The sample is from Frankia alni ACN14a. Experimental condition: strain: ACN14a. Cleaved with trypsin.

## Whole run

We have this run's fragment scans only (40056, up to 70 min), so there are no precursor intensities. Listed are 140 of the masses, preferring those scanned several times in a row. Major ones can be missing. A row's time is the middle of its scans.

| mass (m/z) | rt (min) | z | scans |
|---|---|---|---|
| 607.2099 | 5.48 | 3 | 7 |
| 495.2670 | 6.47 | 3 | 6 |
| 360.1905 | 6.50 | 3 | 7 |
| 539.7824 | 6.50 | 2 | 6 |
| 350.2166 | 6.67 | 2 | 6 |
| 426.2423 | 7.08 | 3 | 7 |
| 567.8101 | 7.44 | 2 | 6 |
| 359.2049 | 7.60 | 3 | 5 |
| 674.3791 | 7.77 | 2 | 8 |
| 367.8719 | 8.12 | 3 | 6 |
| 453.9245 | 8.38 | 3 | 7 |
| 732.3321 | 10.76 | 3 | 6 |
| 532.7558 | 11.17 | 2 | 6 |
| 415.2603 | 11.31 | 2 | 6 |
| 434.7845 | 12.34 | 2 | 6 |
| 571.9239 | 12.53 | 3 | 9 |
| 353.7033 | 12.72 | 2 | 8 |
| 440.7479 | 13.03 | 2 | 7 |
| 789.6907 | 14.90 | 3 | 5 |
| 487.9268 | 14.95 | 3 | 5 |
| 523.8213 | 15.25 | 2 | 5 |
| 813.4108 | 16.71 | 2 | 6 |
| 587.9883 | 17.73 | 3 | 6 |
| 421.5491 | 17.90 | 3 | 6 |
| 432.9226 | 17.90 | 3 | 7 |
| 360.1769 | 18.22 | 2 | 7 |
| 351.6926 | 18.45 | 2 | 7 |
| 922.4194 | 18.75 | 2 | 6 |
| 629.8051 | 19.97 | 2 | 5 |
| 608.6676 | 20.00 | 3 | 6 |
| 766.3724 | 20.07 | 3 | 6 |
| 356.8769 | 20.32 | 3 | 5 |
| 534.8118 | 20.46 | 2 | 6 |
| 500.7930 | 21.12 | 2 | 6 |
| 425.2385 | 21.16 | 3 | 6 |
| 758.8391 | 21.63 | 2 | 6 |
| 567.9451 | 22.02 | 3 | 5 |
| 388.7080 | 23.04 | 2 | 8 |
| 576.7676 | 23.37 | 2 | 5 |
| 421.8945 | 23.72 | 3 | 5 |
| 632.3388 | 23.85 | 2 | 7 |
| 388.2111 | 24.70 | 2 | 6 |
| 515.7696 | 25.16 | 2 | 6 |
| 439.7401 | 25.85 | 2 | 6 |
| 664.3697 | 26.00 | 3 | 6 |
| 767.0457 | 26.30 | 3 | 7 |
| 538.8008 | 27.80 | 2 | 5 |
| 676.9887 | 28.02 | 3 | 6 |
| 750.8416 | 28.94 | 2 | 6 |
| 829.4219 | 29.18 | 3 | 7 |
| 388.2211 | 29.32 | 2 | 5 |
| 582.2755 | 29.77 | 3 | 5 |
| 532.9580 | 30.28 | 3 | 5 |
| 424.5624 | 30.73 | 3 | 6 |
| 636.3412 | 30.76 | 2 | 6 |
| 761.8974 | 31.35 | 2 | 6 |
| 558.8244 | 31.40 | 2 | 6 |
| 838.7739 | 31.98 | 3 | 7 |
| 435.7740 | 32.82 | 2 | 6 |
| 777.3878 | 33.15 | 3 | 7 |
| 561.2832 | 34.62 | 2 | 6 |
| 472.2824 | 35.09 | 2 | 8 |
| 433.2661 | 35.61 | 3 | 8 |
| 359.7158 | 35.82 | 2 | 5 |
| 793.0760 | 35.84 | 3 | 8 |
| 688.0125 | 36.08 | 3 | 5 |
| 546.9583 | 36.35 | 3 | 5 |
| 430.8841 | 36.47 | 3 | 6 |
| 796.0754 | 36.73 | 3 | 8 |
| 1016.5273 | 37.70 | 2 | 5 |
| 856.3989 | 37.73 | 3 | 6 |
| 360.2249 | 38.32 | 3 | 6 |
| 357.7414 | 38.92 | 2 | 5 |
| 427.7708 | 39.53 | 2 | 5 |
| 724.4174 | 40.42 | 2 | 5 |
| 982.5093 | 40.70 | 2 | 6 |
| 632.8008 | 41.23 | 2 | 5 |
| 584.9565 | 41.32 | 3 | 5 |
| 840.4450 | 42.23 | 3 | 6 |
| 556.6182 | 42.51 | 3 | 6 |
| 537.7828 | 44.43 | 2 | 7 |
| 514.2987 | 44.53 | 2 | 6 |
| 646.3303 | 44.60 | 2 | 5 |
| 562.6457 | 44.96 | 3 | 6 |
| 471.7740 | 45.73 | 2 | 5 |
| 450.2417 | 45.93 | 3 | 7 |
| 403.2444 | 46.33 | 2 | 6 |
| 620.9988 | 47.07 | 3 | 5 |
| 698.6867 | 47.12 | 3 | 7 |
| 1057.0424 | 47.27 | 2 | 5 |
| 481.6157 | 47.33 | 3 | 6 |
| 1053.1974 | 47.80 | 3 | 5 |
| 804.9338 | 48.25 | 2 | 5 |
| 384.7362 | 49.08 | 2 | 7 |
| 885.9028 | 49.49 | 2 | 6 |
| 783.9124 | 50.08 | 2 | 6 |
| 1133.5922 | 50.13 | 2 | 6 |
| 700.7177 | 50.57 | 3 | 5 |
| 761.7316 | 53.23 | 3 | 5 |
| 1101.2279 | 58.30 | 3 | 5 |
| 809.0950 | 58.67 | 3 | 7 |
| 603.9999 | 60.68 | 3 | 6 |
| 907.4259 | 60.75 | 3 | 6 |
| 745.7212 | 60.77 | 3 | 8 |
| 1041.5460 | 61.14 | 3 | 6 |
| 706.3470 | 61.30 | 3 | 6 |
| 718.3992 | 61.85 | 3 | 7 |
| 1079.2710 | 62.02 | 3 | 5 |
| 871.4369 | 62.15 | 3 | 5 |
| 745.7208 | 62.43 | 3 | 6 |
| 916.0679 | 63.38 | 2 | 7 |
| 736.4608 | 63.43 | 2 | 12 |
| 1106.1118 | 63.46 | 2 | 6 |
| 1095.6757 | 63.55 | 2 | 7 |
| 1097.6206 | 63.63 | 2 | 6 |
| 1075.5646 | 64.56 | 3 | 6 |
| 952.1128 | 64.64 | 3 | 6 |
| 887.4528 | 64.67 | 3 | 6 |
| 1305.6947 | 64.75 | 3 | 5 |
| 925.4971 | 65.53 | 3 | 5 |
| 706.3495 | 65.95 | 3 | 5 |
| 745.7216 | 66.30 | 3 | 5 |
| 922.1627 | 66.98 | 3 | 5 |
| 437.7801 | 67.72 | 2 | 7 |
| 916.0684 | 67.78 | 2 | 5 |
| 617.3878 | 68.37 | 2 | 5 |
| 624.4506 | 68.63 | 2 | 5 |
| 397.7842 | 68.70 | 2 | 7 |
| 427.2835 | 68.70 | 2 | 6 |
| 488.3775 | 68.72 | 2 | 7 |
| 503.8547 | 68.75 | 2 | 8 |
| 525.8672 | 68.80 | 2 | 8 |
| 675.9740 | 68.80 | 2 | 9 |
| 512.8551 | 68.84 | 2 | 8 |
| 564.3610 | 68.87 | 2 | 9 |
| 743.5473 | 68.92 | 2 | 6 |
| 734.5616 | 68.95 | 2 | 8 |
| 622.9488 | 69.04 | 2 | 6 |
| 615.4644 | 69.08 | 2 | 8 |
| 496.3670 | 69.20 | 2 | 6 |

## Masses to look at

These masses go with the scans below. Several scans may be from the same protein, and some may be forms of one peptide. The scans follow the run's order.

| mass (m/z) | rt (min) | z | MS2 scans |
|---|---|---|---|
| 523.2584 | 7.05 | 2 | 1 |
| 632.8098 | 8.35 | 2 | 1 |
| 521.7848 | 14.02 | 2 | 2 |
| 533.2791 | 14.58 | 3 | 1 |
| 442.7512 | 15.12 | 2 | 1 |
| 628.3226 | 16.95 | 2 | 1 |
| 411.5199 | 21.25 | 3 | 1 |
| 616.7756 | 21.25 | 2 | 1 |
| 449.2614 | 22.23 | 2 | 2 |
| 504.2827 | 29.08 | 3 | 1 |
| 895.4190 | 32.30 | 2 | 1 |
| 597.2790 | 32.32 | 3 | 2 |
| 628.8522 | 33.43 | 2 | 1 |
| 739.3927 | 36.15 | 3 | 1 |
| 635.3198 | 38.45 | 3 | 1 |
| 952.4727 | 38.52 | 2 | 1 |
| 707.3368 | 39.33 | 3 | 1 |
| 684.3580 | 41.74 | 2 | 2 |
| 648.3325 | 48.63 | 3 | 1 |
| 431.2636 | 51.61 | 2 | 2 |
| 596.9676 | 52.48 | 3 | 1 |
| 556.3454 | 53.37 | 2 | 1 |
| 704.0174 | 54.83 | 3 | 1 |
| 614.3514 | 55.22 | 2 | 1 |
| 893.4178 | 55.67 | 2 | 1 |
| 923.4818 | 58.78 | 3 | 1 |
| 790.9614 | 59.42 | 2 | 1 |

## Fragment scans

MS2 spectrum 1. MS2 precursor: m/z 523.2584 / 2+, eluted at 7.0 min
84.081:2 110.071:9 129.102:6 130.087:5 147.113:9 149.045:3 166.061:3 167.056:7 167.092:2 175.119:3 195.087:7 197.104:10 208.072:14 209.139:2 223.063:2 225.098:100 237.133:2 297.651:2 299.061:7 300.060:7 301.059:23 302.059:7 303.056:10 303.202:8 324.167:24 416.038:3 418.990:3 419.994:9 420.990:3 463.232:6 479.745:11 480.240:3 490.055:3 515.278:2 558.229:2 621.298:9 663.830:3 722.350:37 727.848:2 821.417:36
Peptide call: SHVTSAC[Carbamidomethyl]GVK
Confidence in the match: 0.99
Protein: Halogenase (FRAAL0926, Q0RS73)
Labelled peaks: imm K-NH3 at 84.081, imm H at 110.071, y1-H2O at 129.102, y1-NH3 at 130.087, y1 at 147.113, a2 at 197.104, int HV-CO at 209.139, b2 at 225.098, int HV at 237.133, y3 at 303.202, b3 at 324.167, y4 at 463.232, y9++ at 479.745, y6 at 621.298, y7 at 722.350, y8 at 821.417

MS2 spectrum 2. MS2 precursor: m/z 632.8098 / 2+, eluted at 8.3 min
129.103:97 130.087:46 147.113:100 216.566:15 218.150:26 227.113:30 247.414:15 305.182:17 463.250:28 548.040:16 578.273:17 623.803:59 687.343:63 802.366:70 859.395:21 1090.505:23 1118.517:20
Peptide call: SRLTGGDDGTSAK
Confidence in the match: 0.99
Protein: Geranylgeranyl hydrogenase (FRAAL1169, Q0RRI8)
Labelled peaks: y1-H2O at 129.103, y1-NH3 at 130.087, y1 at 147.113, y2 at 218.150, b2-NH3 at 227.113, y3 at 305.182, y5 at 463.250, y6 at 578.273, p-H2O++ at 623.803, b7 at 687.343, b8 at 802.366, b9 at 859.395, b12 at 1118.517

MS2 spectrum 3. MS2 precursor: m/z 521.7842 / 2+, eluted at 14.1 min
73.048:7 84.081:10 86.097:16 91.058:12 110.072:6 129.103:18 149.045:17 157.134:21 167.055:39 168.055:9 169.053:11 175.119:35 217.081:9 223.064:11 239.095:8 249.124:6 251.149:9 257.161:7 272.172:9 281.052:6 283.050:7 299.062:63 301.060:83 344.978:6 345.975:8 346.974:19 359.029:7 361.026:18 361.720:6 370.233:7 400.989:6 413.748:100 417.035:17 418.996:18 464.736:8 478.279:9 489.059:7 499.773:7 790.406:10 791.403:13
Peptide call: TDSPTPLRR
Confidence in the match: 0.85
Protein: Halogenase (FRAAL0926, Q0RS73)
Labelled peaks: imm L/I at 86.097, y1 at 175.119, b2 at 217.081, y6-NH3++ at 361.720, y6++ at 370.233, y7++ at 413.748

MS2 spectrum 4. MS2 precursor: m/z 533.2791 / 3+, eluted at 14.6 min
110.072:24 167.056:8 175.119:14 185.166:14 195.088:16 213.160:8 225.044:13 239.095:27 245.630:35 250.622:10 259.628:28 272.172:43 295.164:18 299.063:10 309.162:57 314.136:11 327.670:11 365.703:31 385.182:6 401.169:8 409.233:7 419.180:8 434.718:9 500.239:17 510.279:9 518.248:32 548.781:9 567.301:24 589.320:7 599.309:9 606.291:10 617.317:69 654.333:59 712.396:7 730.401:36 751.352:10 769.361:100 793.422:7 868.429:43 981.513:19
Peptide call: HGHSVVLVDSGTHPR
Confidence in the match: 0.99
Protein: Halogenase (FRAAL0926, Q0RS73)
Labelled peaks: imm H at 110.072, y1 at 175.119, int VL-CO at 185.166, b2 at 195.088, int VL at 213.160, b5-H2O++ at 250.622, b5++ at 259.628, y2 at 272.172, b6++ at 309.162, b3-H2O at 314.136, y6++ at 327.670, b7++ at 365.703, y7++ at 385.182, b4-H2O at 401.169, y3 at 409.233, b4 at 419.180, y8++ at 434.718, b5-H2O at 500.239, y4 at 510.279, b5 at 518.248, y5 at 567.301, a6 at 589.320, b6-H2O at 599.309, b6 at 617.317, y6 at 654.333, b7-H2O at 712.396, b7 at 730.401, y7-H2O at 751.352, y7 at 769.361, y8 at 868.429, y9 at 981.513

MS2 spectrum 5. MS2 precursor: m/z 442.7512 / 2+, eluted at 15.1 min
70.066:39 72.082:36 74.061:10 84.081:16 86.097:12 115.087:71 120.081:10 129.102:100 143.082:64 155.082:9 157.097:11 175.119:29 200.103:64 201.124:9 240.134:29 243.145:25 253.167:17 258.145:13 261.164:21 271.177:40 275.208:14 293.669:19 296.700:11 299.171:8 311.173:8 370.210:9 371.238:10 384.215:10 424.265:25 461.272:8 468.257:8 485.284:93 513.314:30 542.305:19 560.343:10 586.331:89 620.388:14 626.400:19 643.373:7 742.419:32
Peptide call: AAGVTPVNR
Confidence in the match: 0.99
Protein: Methyltransferase type 11 domain-containing protein (FRAAL5546, Q0RED1)
Labelled peaks: imm P at 70.066, imm V at 72.082, imm T at 74.061, a2 at 115.087, int GV-CO at 129.102, b2 at 143.082, int GV at 157.097, y1 at 175.119, b3 at 200.103, int VT at 201.124, int GVT-H2O at 240.134, y4++ at 243.145, int GVT at 258.145, a4 at 271.177, y5++ at 293.669, b4 at 299.171, int PVN at 311.173, y4-NH3 at 468.257, y4 at 485.284, y5 at 586.331, y7 at 742.419

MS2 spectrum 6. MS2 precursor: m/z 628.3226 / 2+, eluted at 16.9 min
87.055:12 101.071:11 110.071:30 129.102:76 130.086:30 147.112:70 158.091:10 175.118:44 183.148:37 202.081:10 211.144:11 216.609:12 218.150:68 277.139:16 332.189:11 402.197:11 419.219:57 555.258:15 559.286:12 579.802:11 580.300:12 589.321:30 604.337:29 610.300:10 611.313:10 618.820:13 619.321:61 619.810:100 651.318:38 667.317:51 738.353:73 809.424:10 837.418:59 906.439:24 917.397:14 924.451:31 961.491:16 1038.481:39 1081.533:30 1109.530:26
Peptide call: no confident match

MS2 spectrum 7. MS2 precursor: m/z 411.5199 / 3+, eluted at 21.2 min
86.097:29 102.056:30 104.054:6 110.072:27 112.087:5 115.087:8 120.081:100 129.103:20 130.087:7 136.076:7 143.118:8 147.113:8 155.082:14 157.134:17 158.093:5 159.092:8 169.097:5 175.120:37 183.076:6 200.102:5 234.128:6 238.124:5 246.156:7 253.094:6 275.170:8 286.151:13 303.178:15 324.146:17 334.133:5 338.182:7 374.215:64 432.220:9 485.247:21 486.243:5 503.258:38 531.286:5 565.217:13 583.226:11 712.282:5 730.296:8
Peptide call: WHDGSFEAQR
Confidence in the match: 0.98
Protein: Halogenase (FRAAL0926, Q0RS73)
Labelled peaks: imm E at 102.056, imm H at 110.072, imm R-NH3 at 112.087, imm F at 120.081, y1-NH3 at 158.093, imm W at 159.092, y1 at 175.120, int AQ at 200.102, int HD at 253.094, y2-NH3 at 286.151, y2 at 303.178, b2 at 324.146, y3 at 374.215, y4-H2O at 485.247, y4 at 503.258, b5-H2O at 565.217, b5 at 583.226, b6-H2O at 712.282, b6 at 730.296

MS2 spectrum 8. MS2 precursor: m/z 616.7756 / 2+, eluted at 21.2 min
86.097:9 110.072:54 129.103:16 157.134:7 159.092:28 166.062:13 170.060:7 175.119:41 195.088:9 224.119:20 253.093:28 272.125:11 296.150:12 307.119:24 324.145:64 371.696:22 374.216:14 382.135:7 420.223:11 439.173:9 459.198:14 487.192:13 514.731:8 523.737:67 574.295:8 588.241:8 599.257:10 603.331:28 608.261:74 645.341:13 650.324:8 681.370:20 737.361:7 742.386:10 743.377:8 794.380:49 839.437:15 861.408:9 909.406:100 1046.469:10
The same neutral mass as scan 7, in a different charge state and at about the same time. Shared peaks include scan 7's b2, y1 and y3.
Peptide call: WHDGSFEAQR
Confidence in the match: 0.99
Protein: Halogenase (FRAAL0926, Q0RS73)
Labelled peaks: imm H at 110.072, imm W at 159.092, y1 at 175.119, int HD at 253.093, a2 at 296.150, b2 at 324.145, y3 at 374.216, b3 at 439.173, y9-H2O++ at 514.731, y9++ at 523.737, p-NH3++ at 608.261, y5 at 650.324, y6 at 737.361, y7 at 794.380, y8 at 909.406, y9 at 1046.469

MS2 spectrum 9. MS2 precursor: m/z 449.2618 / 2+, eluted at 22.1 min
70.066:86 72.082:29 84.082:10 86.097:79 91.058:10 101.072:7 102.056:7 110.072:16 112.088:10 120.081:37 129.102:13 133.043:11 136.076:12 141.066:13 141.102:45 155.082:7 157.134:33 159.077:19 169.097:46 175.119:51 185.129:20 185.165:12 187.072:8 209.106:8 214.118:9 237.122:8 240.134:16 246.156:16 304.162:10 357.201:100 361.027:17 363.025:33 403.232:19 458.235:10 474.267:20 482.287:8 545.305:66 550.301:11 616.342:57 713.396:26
Peptide call: LAPAAAVER
Confidence in the match: 0.99
Protein: Halogenase (FRAAL0926, Q0RS73)
Labelled peaks: imm P at 70.066, imm V at 72.082, imm L/I at 86.097, imm E at 102.056, imm R-NH3 at 112.088, int AP-CO at 141.102, a2 at 157.134, int AP at 169.097, y1 at 175.119, b2 at 185.129, int AAA at 214.118, int APA at 240.134, y2 at 304.162, y7++ at 357.201, y3 at 403.232, y4 at 474.267, y5 at 545.305, y6 at 616.342, y7 at 713.396

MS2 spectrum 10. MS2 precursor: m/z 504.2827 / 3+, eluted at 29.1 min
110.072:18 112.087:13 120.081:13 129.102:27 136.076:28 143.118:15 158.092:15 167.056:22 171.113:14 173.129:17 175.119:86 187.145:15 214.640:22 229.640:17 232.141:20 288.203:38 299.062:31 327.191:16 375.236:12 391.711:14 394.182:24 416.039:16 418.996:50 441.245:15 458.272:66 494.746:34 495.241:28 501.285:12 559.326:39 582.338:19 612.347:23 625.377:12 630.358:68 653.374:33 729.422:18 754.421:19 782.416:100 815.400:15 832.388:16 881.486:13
Peptide call: LRTPGGAEVATPSVR
Confidence in the match: 0.99
Protein: Geranylgeranyl hydrogenase (FRAAL1169, Q0RRI8)
Labelled peaks: imm R-NH3 at 112.087, int VA-CO at 143.118, y1-NH3 at 158.092, int VA at 171.113, y1 at 175.119, y4++ at 229.640, b7++ at 327.191, b8++ at 391.711, b9++ at 441.245, y4 at 458.272, y5 at 559.326, b6 at 582.338, y6-H2O at 612.347, a7 at 625.377, y6 at 630.358, b7 at 653.374, y7 at 729.422, a8 at 754.421, b8 at 782.416, b9 at 881.486

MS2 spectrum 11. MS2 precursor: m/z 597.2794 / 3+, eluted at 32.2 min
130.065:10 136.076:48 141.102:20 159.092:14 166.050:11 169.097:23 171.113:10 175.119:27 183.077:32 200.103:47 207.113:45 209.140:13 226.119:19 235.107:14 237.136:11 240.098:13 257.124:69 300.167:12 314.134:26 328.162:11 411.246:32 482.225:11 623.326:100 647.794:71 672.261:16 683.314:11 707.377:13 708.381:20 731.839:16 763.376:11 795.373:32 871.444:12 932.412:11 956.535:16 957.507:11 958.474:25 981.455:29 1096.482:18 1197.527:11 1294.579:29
Peptide call: AQGAPAPTDWGDPDHVR
Confidence in the match: 0.99
Protein: Methyltransferase type 11 domain-containing protein (FRAAL5546, Q0RED1)
Labelled peaks: int AP-CO at 141.102, imm W at 159.092, int AP at 169.097, y1 at 175.119, b2-NH3 at 183.077, b2 at 200.103, int HV-CO at 209.140, int GAP at 226.119, int HV at 237.136, b3-NH3 at 240.098, b3 at 257.124, a4 at 300.167, int PTD at 314.134, b4 at 328.162, y3 at 411.246, y8-H2O++ at 482.225, y5 at 623.326, y11++ at 647.794, int PTDWGD at 672.261, y12++ at 683.314, y13++ at 731.839, y7 at 795.373, y8 at 981.455, y9 at 1096.482, y10 at 1197.527, y11 at 1294.579

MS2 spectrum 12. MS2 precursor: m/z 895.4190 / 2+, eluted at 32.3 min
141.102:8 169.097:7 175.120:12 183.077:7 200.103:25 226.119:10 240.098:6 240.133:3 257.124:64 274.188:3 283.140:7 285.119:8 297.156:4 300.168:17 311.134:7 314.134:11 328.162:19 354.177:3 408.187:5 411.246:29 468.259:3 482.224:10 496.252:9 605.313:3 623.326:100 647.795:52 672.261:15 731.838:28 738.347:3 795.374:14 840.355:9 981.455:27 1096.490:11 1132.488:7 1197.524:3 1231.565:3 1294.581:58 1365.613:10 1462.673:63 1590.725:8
Same neutral mass as scan 11, in a different charge state and at about the same time. Recurring here: that scan's y5, y7, y8, y9, y10, y11, y11++ and y13++.
Peptide call: AQGAPAPTDWGDPDHVR
Confidence in the match: 0.99
Protein: Methyltransferase type 11 domain-containing protein (FRAAL5546, Q0RED1)
Labelled peaks: int AP-CO at 141.102, int AP at 169.097, y1 at 175.120, b2-NH3 at 183.077, b2 at 200.103, int GAP at 226.119, b3-NH3 at 240.098, int APA at 240.133, b3 at 257.124, y2 at 274.188, int GAPA at 297.156, a4 at 300.168, b4-NH3 at 311.134, int PTD at 314.134, b4 at 328.162, int QGAP at 354.177, b5-NH3 at 408.187, y3 at 411.246, a6 at 468.259, y8-H2O++ at 482.224, b6 at 496.252, y5-H2O at 605.313, y5 at 623.326, y11++ at 647.795, int PTDWGD at 672.261, y13++ at 731.838, y6 at 738.347, y7 at 795.374, y8 at 981.455, y9 at 1096.490, y10 at 1197.524, y11 at 1294.581, y12 at 1365.613, y13 at 1462.673, y15 at 1590.725

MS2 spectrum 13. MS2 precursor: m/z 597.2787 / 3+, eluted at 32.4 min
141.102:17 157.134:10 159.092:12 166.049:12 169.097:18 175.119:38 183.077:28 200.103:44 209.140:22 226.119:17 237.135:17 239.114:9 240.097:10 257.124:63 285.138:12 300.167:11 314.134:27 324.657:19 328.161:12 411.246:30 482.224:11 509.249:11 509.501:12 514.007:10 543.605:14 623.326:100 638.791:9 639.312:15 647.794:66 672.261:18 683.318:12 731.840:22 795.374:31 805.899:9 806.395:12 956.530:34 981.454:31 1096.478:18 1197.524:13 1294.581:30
The same precursor as scan 11 and at about the same time. Recurring here: scan 11's y7, y8, y9, y10, y11, y11++, y12++ and y13++.
Peptide call: AQGAPAPTDWGDPDHVR
Confidence in the match: 0.99
Protein: Methyltransferase type 11 domain-containing protein (FRAAL5546, Q0RED1)
Labelled peaks: int AP-CO at 141.102, imm W at 159.092, int AP at 169.097, y1 at 175.119, b2-NH3 at 183.077, b2 at 200.103, int HV-CO at 209.140, int GAP at 226.119, int HV at 237.135, b3-H2O at 239.114, b3-NH3 at 240.097, b3 at 257.124, a4 at 300.167, int PTD at 314.134, b4 at 328.161, y3 at 411.246, y8-H2O++ at 482.224, y4-NH3 at 509.249, y5 at 623.326, y11-H2O++ at 638.791, y11++ at 647.794, int PTDWGD at 672.261, y12++ at 683.318, y13++ at 731.840, y7 at 795.374, y8 at 981.454, y9 at 1096.478, y10 at 1197.524, y11 at 1294.581

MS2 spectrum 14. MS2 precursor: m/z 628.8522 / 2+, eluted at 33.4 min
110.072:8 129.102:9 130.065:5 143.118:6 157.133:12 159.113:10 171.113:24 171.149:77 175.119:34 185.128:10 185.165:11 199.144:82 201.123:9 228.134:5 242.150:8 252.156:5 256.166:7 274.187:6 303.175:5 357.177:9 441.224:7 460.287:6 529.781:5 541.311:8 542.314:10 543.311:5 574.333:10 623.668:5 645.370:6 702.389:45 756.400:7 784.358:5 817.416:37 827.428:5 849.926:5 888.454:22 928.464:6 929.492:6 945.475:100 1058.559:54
Peptide call: VVIGADGANSVVR
Confidence in the match: 0.99
Protein: Geranylgeranyl hydrogenase (FRAAL1169, Q0RRI8)
Labelled peaks: int IG-CO at 143.118, int IG at 171.113, a2 at 171.149, y1 at 175.119, b2 at 199.144, int IGA at 242.150, y2 at 274.187, int IGAD at 357.177, y4 at 460.287, y11++ at 529.781, y5 at 574.333, y6 at 645.370, y7 at 702.389, y8 at 817.416, y9 at 888.454, y10 at 945.475, y11 at 1058.559

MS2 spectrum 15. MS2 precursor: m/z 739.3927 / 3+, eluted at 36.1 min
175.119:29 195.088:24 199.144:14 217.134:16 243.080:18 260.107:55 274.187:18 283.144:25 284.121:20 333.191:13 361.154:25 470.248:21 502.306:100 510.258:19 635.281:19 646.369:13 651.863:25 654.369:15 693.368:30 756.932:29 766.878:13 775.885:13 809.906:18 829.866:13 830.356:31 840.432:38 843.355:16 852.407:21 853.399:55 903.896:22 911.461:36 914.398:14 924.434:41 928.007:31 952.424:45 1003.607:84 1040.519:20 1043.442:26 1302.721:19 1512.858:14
Peptide call: MQTPSSAPLPSDPRPIPAGPAK selected as M+1
Confidence in the match: 0.60
Protein: Geranylgeranyl hydrogenase (FRAAL1169, Q0RRI8), if the peptide is right
Labelled peaks: b2-NH3 at 243.080, b2 at 260.107, b3 at 361.154, y10++ at 502.306, int PLPSD at 510.258, y13++ at 651.863, y15++ at 756.932, y19++ at 928.007, y10 at 1003.607, y13 at 1302.721, y15 at 1512.858

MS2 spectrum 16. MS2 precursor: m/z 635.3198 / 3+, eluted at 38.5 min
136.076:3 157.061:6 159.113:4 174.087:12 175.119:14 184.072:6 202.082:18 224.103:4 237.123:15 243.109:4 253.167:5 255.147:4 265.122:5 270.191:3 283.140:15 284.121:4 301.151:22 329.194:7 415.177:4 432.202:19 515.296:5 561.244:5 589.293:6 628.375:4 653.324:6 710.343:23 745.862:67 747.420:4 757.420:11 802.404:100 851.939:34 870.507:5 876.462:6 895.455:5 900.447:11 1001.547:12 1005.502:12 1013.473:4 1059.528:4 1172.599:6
Peptide call: NSVLANQFALREEPC[Carbamidomethyl]R
Confidence in the match: 0.99
Protein: Halogenase (FRAAL0926, Q0RS73)
Labelled peaks: a2 at 174.087, y1 at 175.119, b2-H2O at 184.072, b2 at 202.082, int NQ at 243.109, int LR at 270.191, b3-H2O at 283.140, b3-NH3 at 284.121, b3 at 301.151, y3-NH3 at 415.177, y3 at 432.202, y4 at 561.244, y9++ at 589.293, y10++ at 653.324, y11++ at 710.343, y12++ at 745.862, y13++ at 802.404, y14++ at 851.939, y15++ at 895.455
Further peaks fit a co-eluting peptide: TGNQIEISVPGR/2 at m/z 635.84, with y3 at 329.194, y5 at 515.296, y6 at 628.375, y7 at 757.420, y8 at 870.507

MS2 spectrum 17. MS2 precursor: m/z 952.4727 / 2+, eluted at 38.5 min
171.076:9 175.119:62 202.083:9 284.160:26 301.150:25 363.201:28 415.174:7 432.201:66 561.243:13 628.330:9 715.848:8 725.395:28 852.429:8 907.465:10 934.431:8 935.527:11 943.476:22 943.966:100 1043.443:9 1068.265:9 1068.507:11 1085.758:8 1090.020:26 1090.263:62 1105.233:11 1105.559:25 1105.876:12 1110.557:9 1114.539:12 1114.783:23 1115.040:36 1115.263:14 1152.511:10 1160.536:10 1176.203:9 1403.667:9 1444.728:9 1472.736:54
The same neutral mass as scan 16, at another charge and at about the same time. The peaks in common include scan 16's b2, b3, y1, y3 and y4.
Peptide call: NSVLANQFALREEPC[Carbamidomethyl]R
Confidence in the match: 0.90
Protein: Halogenase (FRAAL0926, Q0RS73)
Labelled peaks: y1 at 175.119, b2 at 202.083, b3 at 301.150, y3-NH3 at 415.174, y3 at 432.201, y4 at 561.243, p-H2O++ at 943.476, p-NH3++ at 943.966, y9-NH3 at 1160.536, b13 at 1472.736

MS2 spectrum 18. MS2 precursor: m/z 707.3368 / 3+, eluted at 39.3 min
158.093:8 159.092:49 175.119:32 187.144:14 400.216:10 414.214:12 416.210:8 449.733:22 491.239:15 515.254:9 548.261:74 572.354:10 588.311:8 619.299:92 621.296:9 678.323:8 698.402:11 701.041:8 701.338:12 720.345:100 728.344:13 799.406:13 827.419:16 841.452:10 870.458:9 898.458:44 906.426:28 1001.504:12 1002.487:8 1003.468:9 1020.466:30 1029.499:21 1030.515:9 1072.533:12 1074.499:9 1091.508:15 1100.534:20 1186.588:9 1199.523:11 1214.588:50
Peptide call: VC[Carbamidomethyl]RPGGTVAMANWTAGGAMGR
Confidence in the match: 0.99
Protein: Methyltransferase type 11 domain-containing protein (FRAAL5546, Q0RED1)
Labelled peaks: y1-NH3 at 158.093, imm W at 159.092, y1 at 175.119, b8++ at 414.214, b3 at 416.210, b9++ at 449.733, y5 at 491.239, b10++ at 515.254, y6 at 548.261, y7 at 619.299, p-H2O+++ at 701.338, y8 at 720.345, b7 at 728.344, b8 at 827.419, a9 at 870.458, b9 at 898.458, y9 at 906.426, a10 at 1001.504, y10 at 1020.466, b10 at 1029.499, a11 at 1072.533, y11 at 1091.508, b11 at 1100.534, a12 at 1186.588, b12 at 1214.588

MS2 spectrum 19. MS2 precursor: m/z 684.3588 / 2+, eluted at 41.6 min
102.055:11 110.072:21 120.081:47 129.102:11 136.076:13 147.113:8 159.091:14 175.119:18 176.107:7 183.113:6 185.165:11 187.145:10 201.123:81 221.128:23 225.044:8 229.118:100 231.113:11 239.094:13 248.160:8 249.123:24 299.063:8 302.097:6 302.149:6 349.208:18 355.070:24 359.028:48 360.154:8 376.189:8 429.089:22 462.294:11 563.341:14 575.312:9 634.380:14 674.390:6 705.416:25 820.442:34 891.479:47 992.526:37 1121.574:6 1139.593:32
Peptide call: VEFTADAATLTTK
Confidence in the match: 0.99
Protein: Halogenase (FRAAL0926, Q0RS73)
Labelled peaks: imm E at 102.055, imm F at 120.081, y1-H2O at 129.102, y1 at 147.113, a2 at 201.123, int FT-CO at 221.128, b2 at 229.118, int FT-H2O at 231.113, y2 at 248.160, int FT at 249.123, y3 at 349.208, b3 at 376.189, y4 at 462.294, y5 at 563.341, y6 at 634.380, y7 at 705.416, y8 at 820.442, y9 at 891.479, y10 at 992.526, y11-H2O at 1121.574, y11 at 1139.593

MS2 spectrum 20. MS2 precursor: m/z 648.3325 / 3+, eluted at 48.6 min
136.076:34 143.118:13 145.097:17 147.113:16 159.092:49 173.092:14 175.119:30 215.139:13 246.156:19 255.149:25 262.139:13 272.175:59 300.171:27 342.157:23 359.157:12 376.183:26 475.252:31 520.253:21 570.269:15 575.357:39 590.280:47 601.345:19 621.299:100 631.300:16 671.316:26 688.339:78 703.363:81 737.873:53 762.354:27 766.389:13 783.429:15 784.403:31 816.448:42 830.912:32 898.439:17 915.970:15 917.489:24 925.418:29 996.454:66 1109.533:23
Peptide call: FGHIDTLNQTILDVNDK
Confidence in the match: 0.99
Protein: Halogenase (FRAAL0926, Q0RS73)
Labelled peaks: y1 at 147.113, y2 at 262.139, b3 at 342.157, y3-NH3 at 359.157, y3 at 376.183, y4 at 475.252, b5 at 570.269, y5 at 590.280, b6 at 671.316, y6 at 703.363, b7-H2O at 766.389, b7 at 784.403, y7 at 816.448, b8 at 898.439, y8 at 917.489, b10-H2O at 1109.533

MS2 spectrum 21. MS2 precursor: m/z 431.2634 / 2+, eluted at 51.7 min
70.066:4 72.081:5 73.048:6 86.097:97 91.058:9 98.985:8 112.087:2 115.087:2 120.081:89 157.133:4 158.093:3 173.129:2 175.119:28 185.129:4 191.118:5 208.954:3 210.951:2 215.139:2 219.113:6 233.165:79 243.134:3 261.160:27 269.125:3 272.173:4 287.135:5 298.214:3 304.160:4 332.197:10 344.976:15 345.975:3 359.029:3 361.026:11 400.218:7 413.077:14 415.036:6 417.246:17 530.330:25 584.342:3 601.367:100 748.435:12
Peptide call: LFALLER
Confidence in the match: 0.99
Protein: Methyltransferase type 11 domain-containing protein (FRAAL5546, Q0RED1)
Labelled peaks: imm L/I at 86.097, imm R-NH3 at 112.087, imm F at 120.081, int AL-CO at 157.133, y1-NH3 at 158.093, y1 at 175.119, int AL at 185.129, int FA-CO at 191.118, int LE-CO at 215.139, int FA at 219.113, a2 at 233.165, int LE at 243.134, b2 at 261.160, y2-NH3 at 287.135, int ALL at 298.214, y2 at 304.160, b3 at 332.197, y3-NH3 at 400.218, y3 at 417.246, y4 at 530.330, y5-NH3 at 584.342, y5 at 601.367, y6 at 748.435

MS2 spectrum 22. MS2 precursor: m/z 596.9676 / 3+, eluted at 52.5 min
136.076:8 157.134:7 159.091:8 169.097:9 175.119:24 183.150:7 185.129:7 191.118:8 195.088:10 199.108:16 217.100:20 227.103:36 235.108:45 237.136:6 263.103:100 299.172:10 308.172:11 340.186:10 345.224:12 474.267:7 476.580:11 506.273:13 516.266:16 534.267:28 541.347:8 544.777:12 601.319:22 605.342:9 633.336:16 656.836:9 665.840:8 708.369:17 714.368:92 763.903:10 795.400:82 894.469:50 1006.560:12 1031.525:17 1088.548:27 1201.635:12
Peptide call: FDVPELGHVSSFEAVR
Confidence in the match: 0.99
Protein: Halogenase (FRAAL0926, Q0RS73)
Labelled peaks: y1 at 175.119, int GH at 195.088, int PE-CO at 199.108, int PE at 227.103, a2 at 235.108, int HV at 237.136, b2 at 263.103, int LGH at 308.172, int PEL at 340.186, y3 at 345.224, y4 at 474.267, y13+++ at 476.580, y9++ at 516.266, int PELGH at 534.267, y10++ at 544.777, y11++ at 601.319, int PELGHV at 633.336, y12-H2O++ at 656.836, y12++ at 665.840, y6 at 708.369, y13++ at 714.368, y14++ at 763.903, y7 at 795.400, y8 at 894.469, y9 at 1031.525, y10 at 1088.548, y11 at 1201.635

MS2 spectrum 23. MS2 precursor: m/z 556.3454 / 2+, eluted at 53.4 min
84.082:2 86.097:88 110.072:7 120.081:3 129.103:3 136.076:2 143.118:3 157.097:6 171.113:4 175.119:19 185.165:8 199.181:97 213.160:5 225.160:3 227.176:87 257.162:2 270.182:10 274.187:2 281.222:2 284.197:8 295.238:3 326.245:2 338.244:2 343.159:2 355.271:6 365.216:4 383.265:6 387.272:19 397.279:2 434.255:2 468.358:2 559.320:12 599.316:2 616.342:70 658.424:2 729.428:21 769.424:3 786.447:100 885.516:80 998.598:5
Peptide call: LLVGLGGDLVR
Confidence in the match: 0.99
Protein: Methyltransferase type 11 domain-containing protein (FRAAL5546, Q0RED1)
Labelled peaks: imm L/I at 86.097, int VG-CO at 129.103, int GL-CO at 143.118, int VG at 157.097, int GL at 171.113, y1 at 175.119, int LV-CO at 185.165, a2 at 199.181, int LV at 213.160, b2 at 227.176, y2-NH3 at 257.162, int LVG at 270.182, y2 at 274.187, b3 at 326.245, int LGGD at 343.159, a4 at 355.271, y7++ at 365.216, b4 at 383.265, y3 at 387.272, y9-H2O++ at 434.255, y5 at 559.320, y6-NH3 at 599.316, y6 at 616.342, y7 at 729.428, y8-NH3 at 769.424, y8 at 786.447, y9 at 885.516, y10 at 998.598

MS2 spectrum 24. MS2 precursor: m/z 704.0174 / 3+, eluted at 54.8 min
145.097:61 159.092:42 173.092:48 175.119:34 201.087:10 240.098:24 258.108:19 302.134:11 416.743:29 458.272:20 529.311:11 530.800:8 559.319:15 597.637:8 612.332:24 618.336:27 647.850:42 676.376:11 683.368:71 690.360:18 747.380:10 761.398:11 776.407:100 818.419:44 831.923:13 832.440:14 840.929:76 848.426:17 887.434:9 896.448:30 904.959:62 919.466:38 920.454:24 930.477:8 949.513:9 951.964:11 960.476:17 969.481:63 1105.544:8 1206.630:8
Peptide call: TAEQEWAAYLDRFPSVAR
Confidence in the match: 0.99
Protein: Halogenase (FRAAL0926, Q0RS73)
Labelled peaks: a2 at 145.097, imm W at 159.092, b2 at 173.092, y1 at 175.119, int AE at 201.087, int EQ-H2O at 240.098, int EQ at 258.108, b3 at 302.134, y7++ at 416.743, y5 at 529.311, y9++ at 530.800, y10++ at 612.332, y11++ at 647.850, y6 at 676.376, y12++ at 683.368, y13++ at 776.407, y14-H2O++ at 831.923, y14++ at 840.929, y15-NH3++ at 896.448, y15++ at 904.959, y8-NH3 at 930.477, y16-H2O++ at 960.476, y16++ at 969.481, y10-NH3 at 1206.630

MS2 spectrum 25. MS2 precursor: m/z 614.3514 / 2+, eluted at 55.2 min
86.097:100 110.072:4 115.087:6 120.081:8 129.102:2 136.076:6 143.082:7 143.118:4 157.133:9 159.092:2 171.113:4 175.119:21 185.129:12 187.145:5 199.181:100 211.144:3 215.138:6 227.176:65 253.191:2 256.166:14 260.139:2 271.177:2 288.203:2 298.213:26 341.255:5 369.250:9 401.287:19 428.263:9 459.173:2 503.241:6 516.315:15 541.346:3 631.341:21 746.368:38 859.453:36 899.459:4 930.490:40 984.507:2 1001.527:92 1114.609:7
Peptide call: LLAALDDDLLR
Confidence in the match: 0.99
Protein: Methyltransferase type 11 domain-containing protein (FRAAL5546, Q0RED1)
Labelled peaks: imm L/I at 86.097, int AA-CO at 115.087, int AA at 143.082, int LA-CO at 157.133, y1 at 175.119, int LA at 185.129, a2 at 199.181, b2 at 227.176, int LAA at 256.166, y2-NH3 at 271.177, y2 at 288.203, b3 at 298.213, a4 at 341.255, b4 at 369.250, y3 at 401.287, int LDDD at 459.173, y4 at 516.315, y5 at 631.341, y6 at 746.368, y7 at 859.453, y8 at 930.490, y9-NH3 at 984.507, y9 at 1001.527, y10 at 1114.609

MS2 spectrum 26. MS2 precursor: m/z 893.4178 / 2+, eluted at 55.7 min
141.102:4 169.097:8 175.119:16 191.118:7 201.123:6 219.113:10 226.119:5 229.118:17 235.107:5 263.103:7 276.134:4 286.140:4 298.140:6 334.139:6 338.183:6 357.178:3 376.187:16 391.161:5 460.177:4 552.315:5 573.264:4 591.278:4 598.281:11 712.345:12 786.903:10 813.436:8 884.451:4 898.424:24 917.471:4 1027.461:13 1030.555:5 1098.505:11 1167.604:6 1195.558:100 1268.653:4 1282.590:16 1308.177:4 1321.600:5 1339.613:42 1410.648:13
Peptide call: LDFAGSPAEWC[Carbamidomethyl]TLYR
Confidence in the match: 0.99
Protein: Methyltransferase type 11 domain-containing protein (FRAAL5546, Q0RED1)
Labelled peaks: int PA-CO at 141.102, int PA at 169.097, y1 at 175.119, int FA-CO at 191.118, a2 at 201.123, int FA at 219.113, b2 at 229.118, int DF-CO at 235.107, int DF at 263.103, int FAG at 276.134, int PAE at 298.140, int DFA at 334.139, y2 at 338.183, b3 at 376.187, int DFAG at 391.161, y4 at 552.315, b6-H2O at 573.264, b6 at 591.278, y9++ at 598.281, y5 at 712.345, y6 at 898.424, y7 at 1027.461, y8 at 1098.505, y9 at 1195.558, y10 at 1282.590, y11-H2O at 1321.600, y11 at 1339.613, y12 at 1410.648

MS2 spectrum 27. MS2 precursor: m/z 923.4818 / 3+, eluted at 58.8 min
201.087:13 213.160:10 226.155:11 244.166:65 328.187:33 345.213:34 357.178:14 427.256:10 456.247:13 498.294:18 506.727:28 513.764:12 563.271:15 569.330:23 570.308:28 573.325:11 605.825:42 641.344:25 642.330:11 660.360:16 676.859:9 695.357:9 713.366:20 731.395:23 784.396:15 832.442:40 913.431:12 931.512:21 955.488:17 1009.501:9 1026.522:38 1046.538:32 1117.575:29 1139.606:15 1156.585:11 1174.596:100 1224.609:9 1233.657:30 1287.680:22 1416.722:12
Peptide call: VLDVAAGSGNAAIAAAELGADVTASDLTPK
Confidence in the match: 0.99
Protein: Methyltransferase type 11 domain-containing protein (FRAAL5546, Q0RED1)
Labelled peaks: int AE at 201.087, b2 at 213.160, y2-H2O at 226.155, y2 at 244.166, b3 at 328.187, y3 at 345.213, int DVAA at 357.178, b4 at 427.256, b5 at 498.294, b6 at 569.330, y5 at 573.325, y6 at 660.360, y7 at 731.395, y8 at 832.442, y9 at 931.512, b11 at 955.488, b12-NH3 at 1009.501, b12 at 1026.522, y10 at 1046.538, y11 at 1117.575, b13 at 1139.606, y12-H2O at 1156.585, y12 at 1174.596, y13 at 1287.680, y14 at 1416.722

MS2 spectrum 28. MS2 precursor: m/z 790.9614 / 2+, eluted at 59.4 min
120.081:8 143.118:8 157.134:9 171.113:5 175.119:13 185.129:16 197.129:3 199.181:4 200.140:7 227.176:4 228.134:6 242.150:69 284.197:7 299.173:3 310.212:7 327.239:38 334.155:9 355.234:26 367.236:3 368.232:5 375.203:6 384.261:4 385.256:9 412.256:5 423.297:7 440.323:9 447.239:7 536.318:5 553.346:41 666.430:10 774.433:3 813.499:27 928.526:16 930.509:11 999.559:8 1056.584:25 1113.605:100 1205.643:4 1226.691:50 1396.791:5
Peptide call: LAGLLGGADFLPAPLR
Confidence in the match: 0.99
Protein: Halogenase (FRAAL0926, Q0RS73)
Labelled peaks: imm F at 120.081, int GL-CO at 143.118, a2 at 157.134, int GL at 171.113, y1 at 175.119, b2 at 185.129, int LL-CO at 199.181, int LL at 227.176, int LGG at 228.134, b3 at 242.150, int GLL at 284.197, int LGGA at 299.173, a4 at 327.239, b4 at 355.234, y3-NH3 at 368.232, y3 at 385.256, y5-NH3 at 536.318, y5 at 553.346, y6 at 666.430, y7 at 813.499, y8 at 928.526, y9 at 999.559, y10 at 1056.584, y11 at 1113.605, y12 at 1226.691, y14 at 1396.791

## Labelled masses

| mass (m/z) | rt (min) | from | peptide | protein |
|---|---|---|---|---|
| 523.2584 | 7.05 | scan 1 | SHVTSAC[Carbamidomethyl]GVK | Halogenase (Q0RS73) |
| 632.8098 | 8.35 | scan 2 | SRLTGGDDGTSAK | Geranylgeranyl hydrogenase (Q0RRI8) |
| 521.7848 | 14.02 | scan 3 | TDSPTPLRR | Halogenase (Q0RS73) |
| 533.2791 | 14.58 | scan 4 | HGHSVVLVDSGTHPR | Halogenase (Q0RS73) |
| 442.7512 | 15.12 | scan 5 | AAGVTPVNR | Methyltransferase type 11 domain-containing protein (Q0RED1) |
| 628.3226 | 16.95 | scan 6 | not assigned | - |
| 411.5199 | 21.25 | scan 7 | WHDGSFEAQR | Halogenase (Q0RS73) |
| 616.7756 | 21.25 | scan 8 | WHDGSFEAQR | Halogenase (Q0RS73) |
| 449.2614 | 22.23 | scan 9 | LAPAAAVER | Halogenase (Q0RS73) |
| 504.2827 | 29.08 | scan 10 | LRTPGGAEVATPSVR | Geranylgeranyl hydrogenase (Q0RRI8) |
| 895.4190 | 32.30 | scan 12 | AQGAPAPTDWGDPDHVR | Methyltransferase type 11 domain-containing protein (Q0RED1) |
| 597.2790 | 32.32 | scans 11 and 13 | AQGAPAPTDWGDPDHVR | Methyltransferase type 11 domain-containing protein (Q0RED1) |
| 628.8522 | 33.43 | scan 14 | VVIGADGANSVVR | Geranylgeranyl hydrogenase (Q0RRI8) |
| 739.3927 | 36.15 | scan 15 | MQTPSSAPLPSDPRPIPAGPAK selected as M+1 (uncertain) | Geranylgeranyl hydrogenase (Q0RRI8), if the peptide is right |
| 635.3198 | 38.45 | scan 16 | NSVLANQFALREEPC[Carbamidomethyl]R | Halogenase (Q0RS73) |
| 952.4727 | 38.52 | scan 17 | NSVLANQFALREEPC[Carbamidomethyl]R | Halogenase (Q0RS73) |
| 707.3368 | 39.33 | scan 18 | VC[Carbamidomethyl]RPGGTVAMANWTAGGAMGR | Methyltransferase type 11 domain-containing protein (Q0RED1) |
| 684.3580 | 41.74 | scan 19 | VEFTADAATLTTK | Halogenase (Q0RS73) |
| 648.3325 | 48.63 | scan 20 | FGHIDTLNQTILDVNDK | Halogenase (Q0RS73) |
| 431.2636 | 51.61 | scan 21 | LFALLER | Methyltransferase type 11 domain-containing protein (Q0RED1) |
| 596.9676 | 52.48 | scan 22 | FDVPELGHVSSFEAVR | Halogenase (Q0RS73) |
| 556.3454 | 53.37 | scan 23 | LLVGLGGDLVR | Methyltransferase type 11 domain-containing protein (Q0RED1) |
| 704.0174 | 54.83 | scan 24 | TAEQEWAAYLDRFPSVAR | Halogenase (Q0RS73) |
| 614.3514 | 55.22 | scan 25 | LLAALDDDLLR | Methyltransferase type 11 domain-containing protein (Q0RED1) |
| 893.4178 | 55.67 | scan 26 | LDFAGSPAEWC[Carbamidomethyl]TLYR | Methyltransferase type 11 domain-containing protein (Q0RED1) |
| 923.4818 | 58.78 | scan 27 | VLDVAAGSGNAAIAAAELGADVTASDLTPK | Methyltransferase type 11 domain-containing protein (Q0RED1) |
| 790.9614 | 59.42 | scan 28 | LAGLLGGADFLPAPLR | Halogenase (Q0RS73) |

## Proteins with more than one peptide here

- Scans 1, 3, 4, 7, 8, 9, 16, 17, 19, 20, 22, 24 and 28: 11 peptides of Halogenase (FRAAL0926, Q0RS73). These scans cover residues 27-41, 63-88, 152-164, 181-196, 275-292, 367-383, 470-494, 502-511 and 519-527 of its 549 residues.
- Scans 2, 10 and 14: 3 peptides of Geranylgeranyl hydrogenase (FRAAL1169, Q0RRI8). These scans cover residues 120-134, 194-206 and 270-282 of its 441 residues. Scan 15 may belong here too.
- Scans 5, 11, 12, 13, 18, 21, 23, 25, 26 and 27: 8 peptides of Methyltransferase type 11 domain-containing protein (FRAAL5546, Q0RED1). These scans cover residues 5-54, 112-139, 145-161, 180-194 and 213-223 of its 252 residues.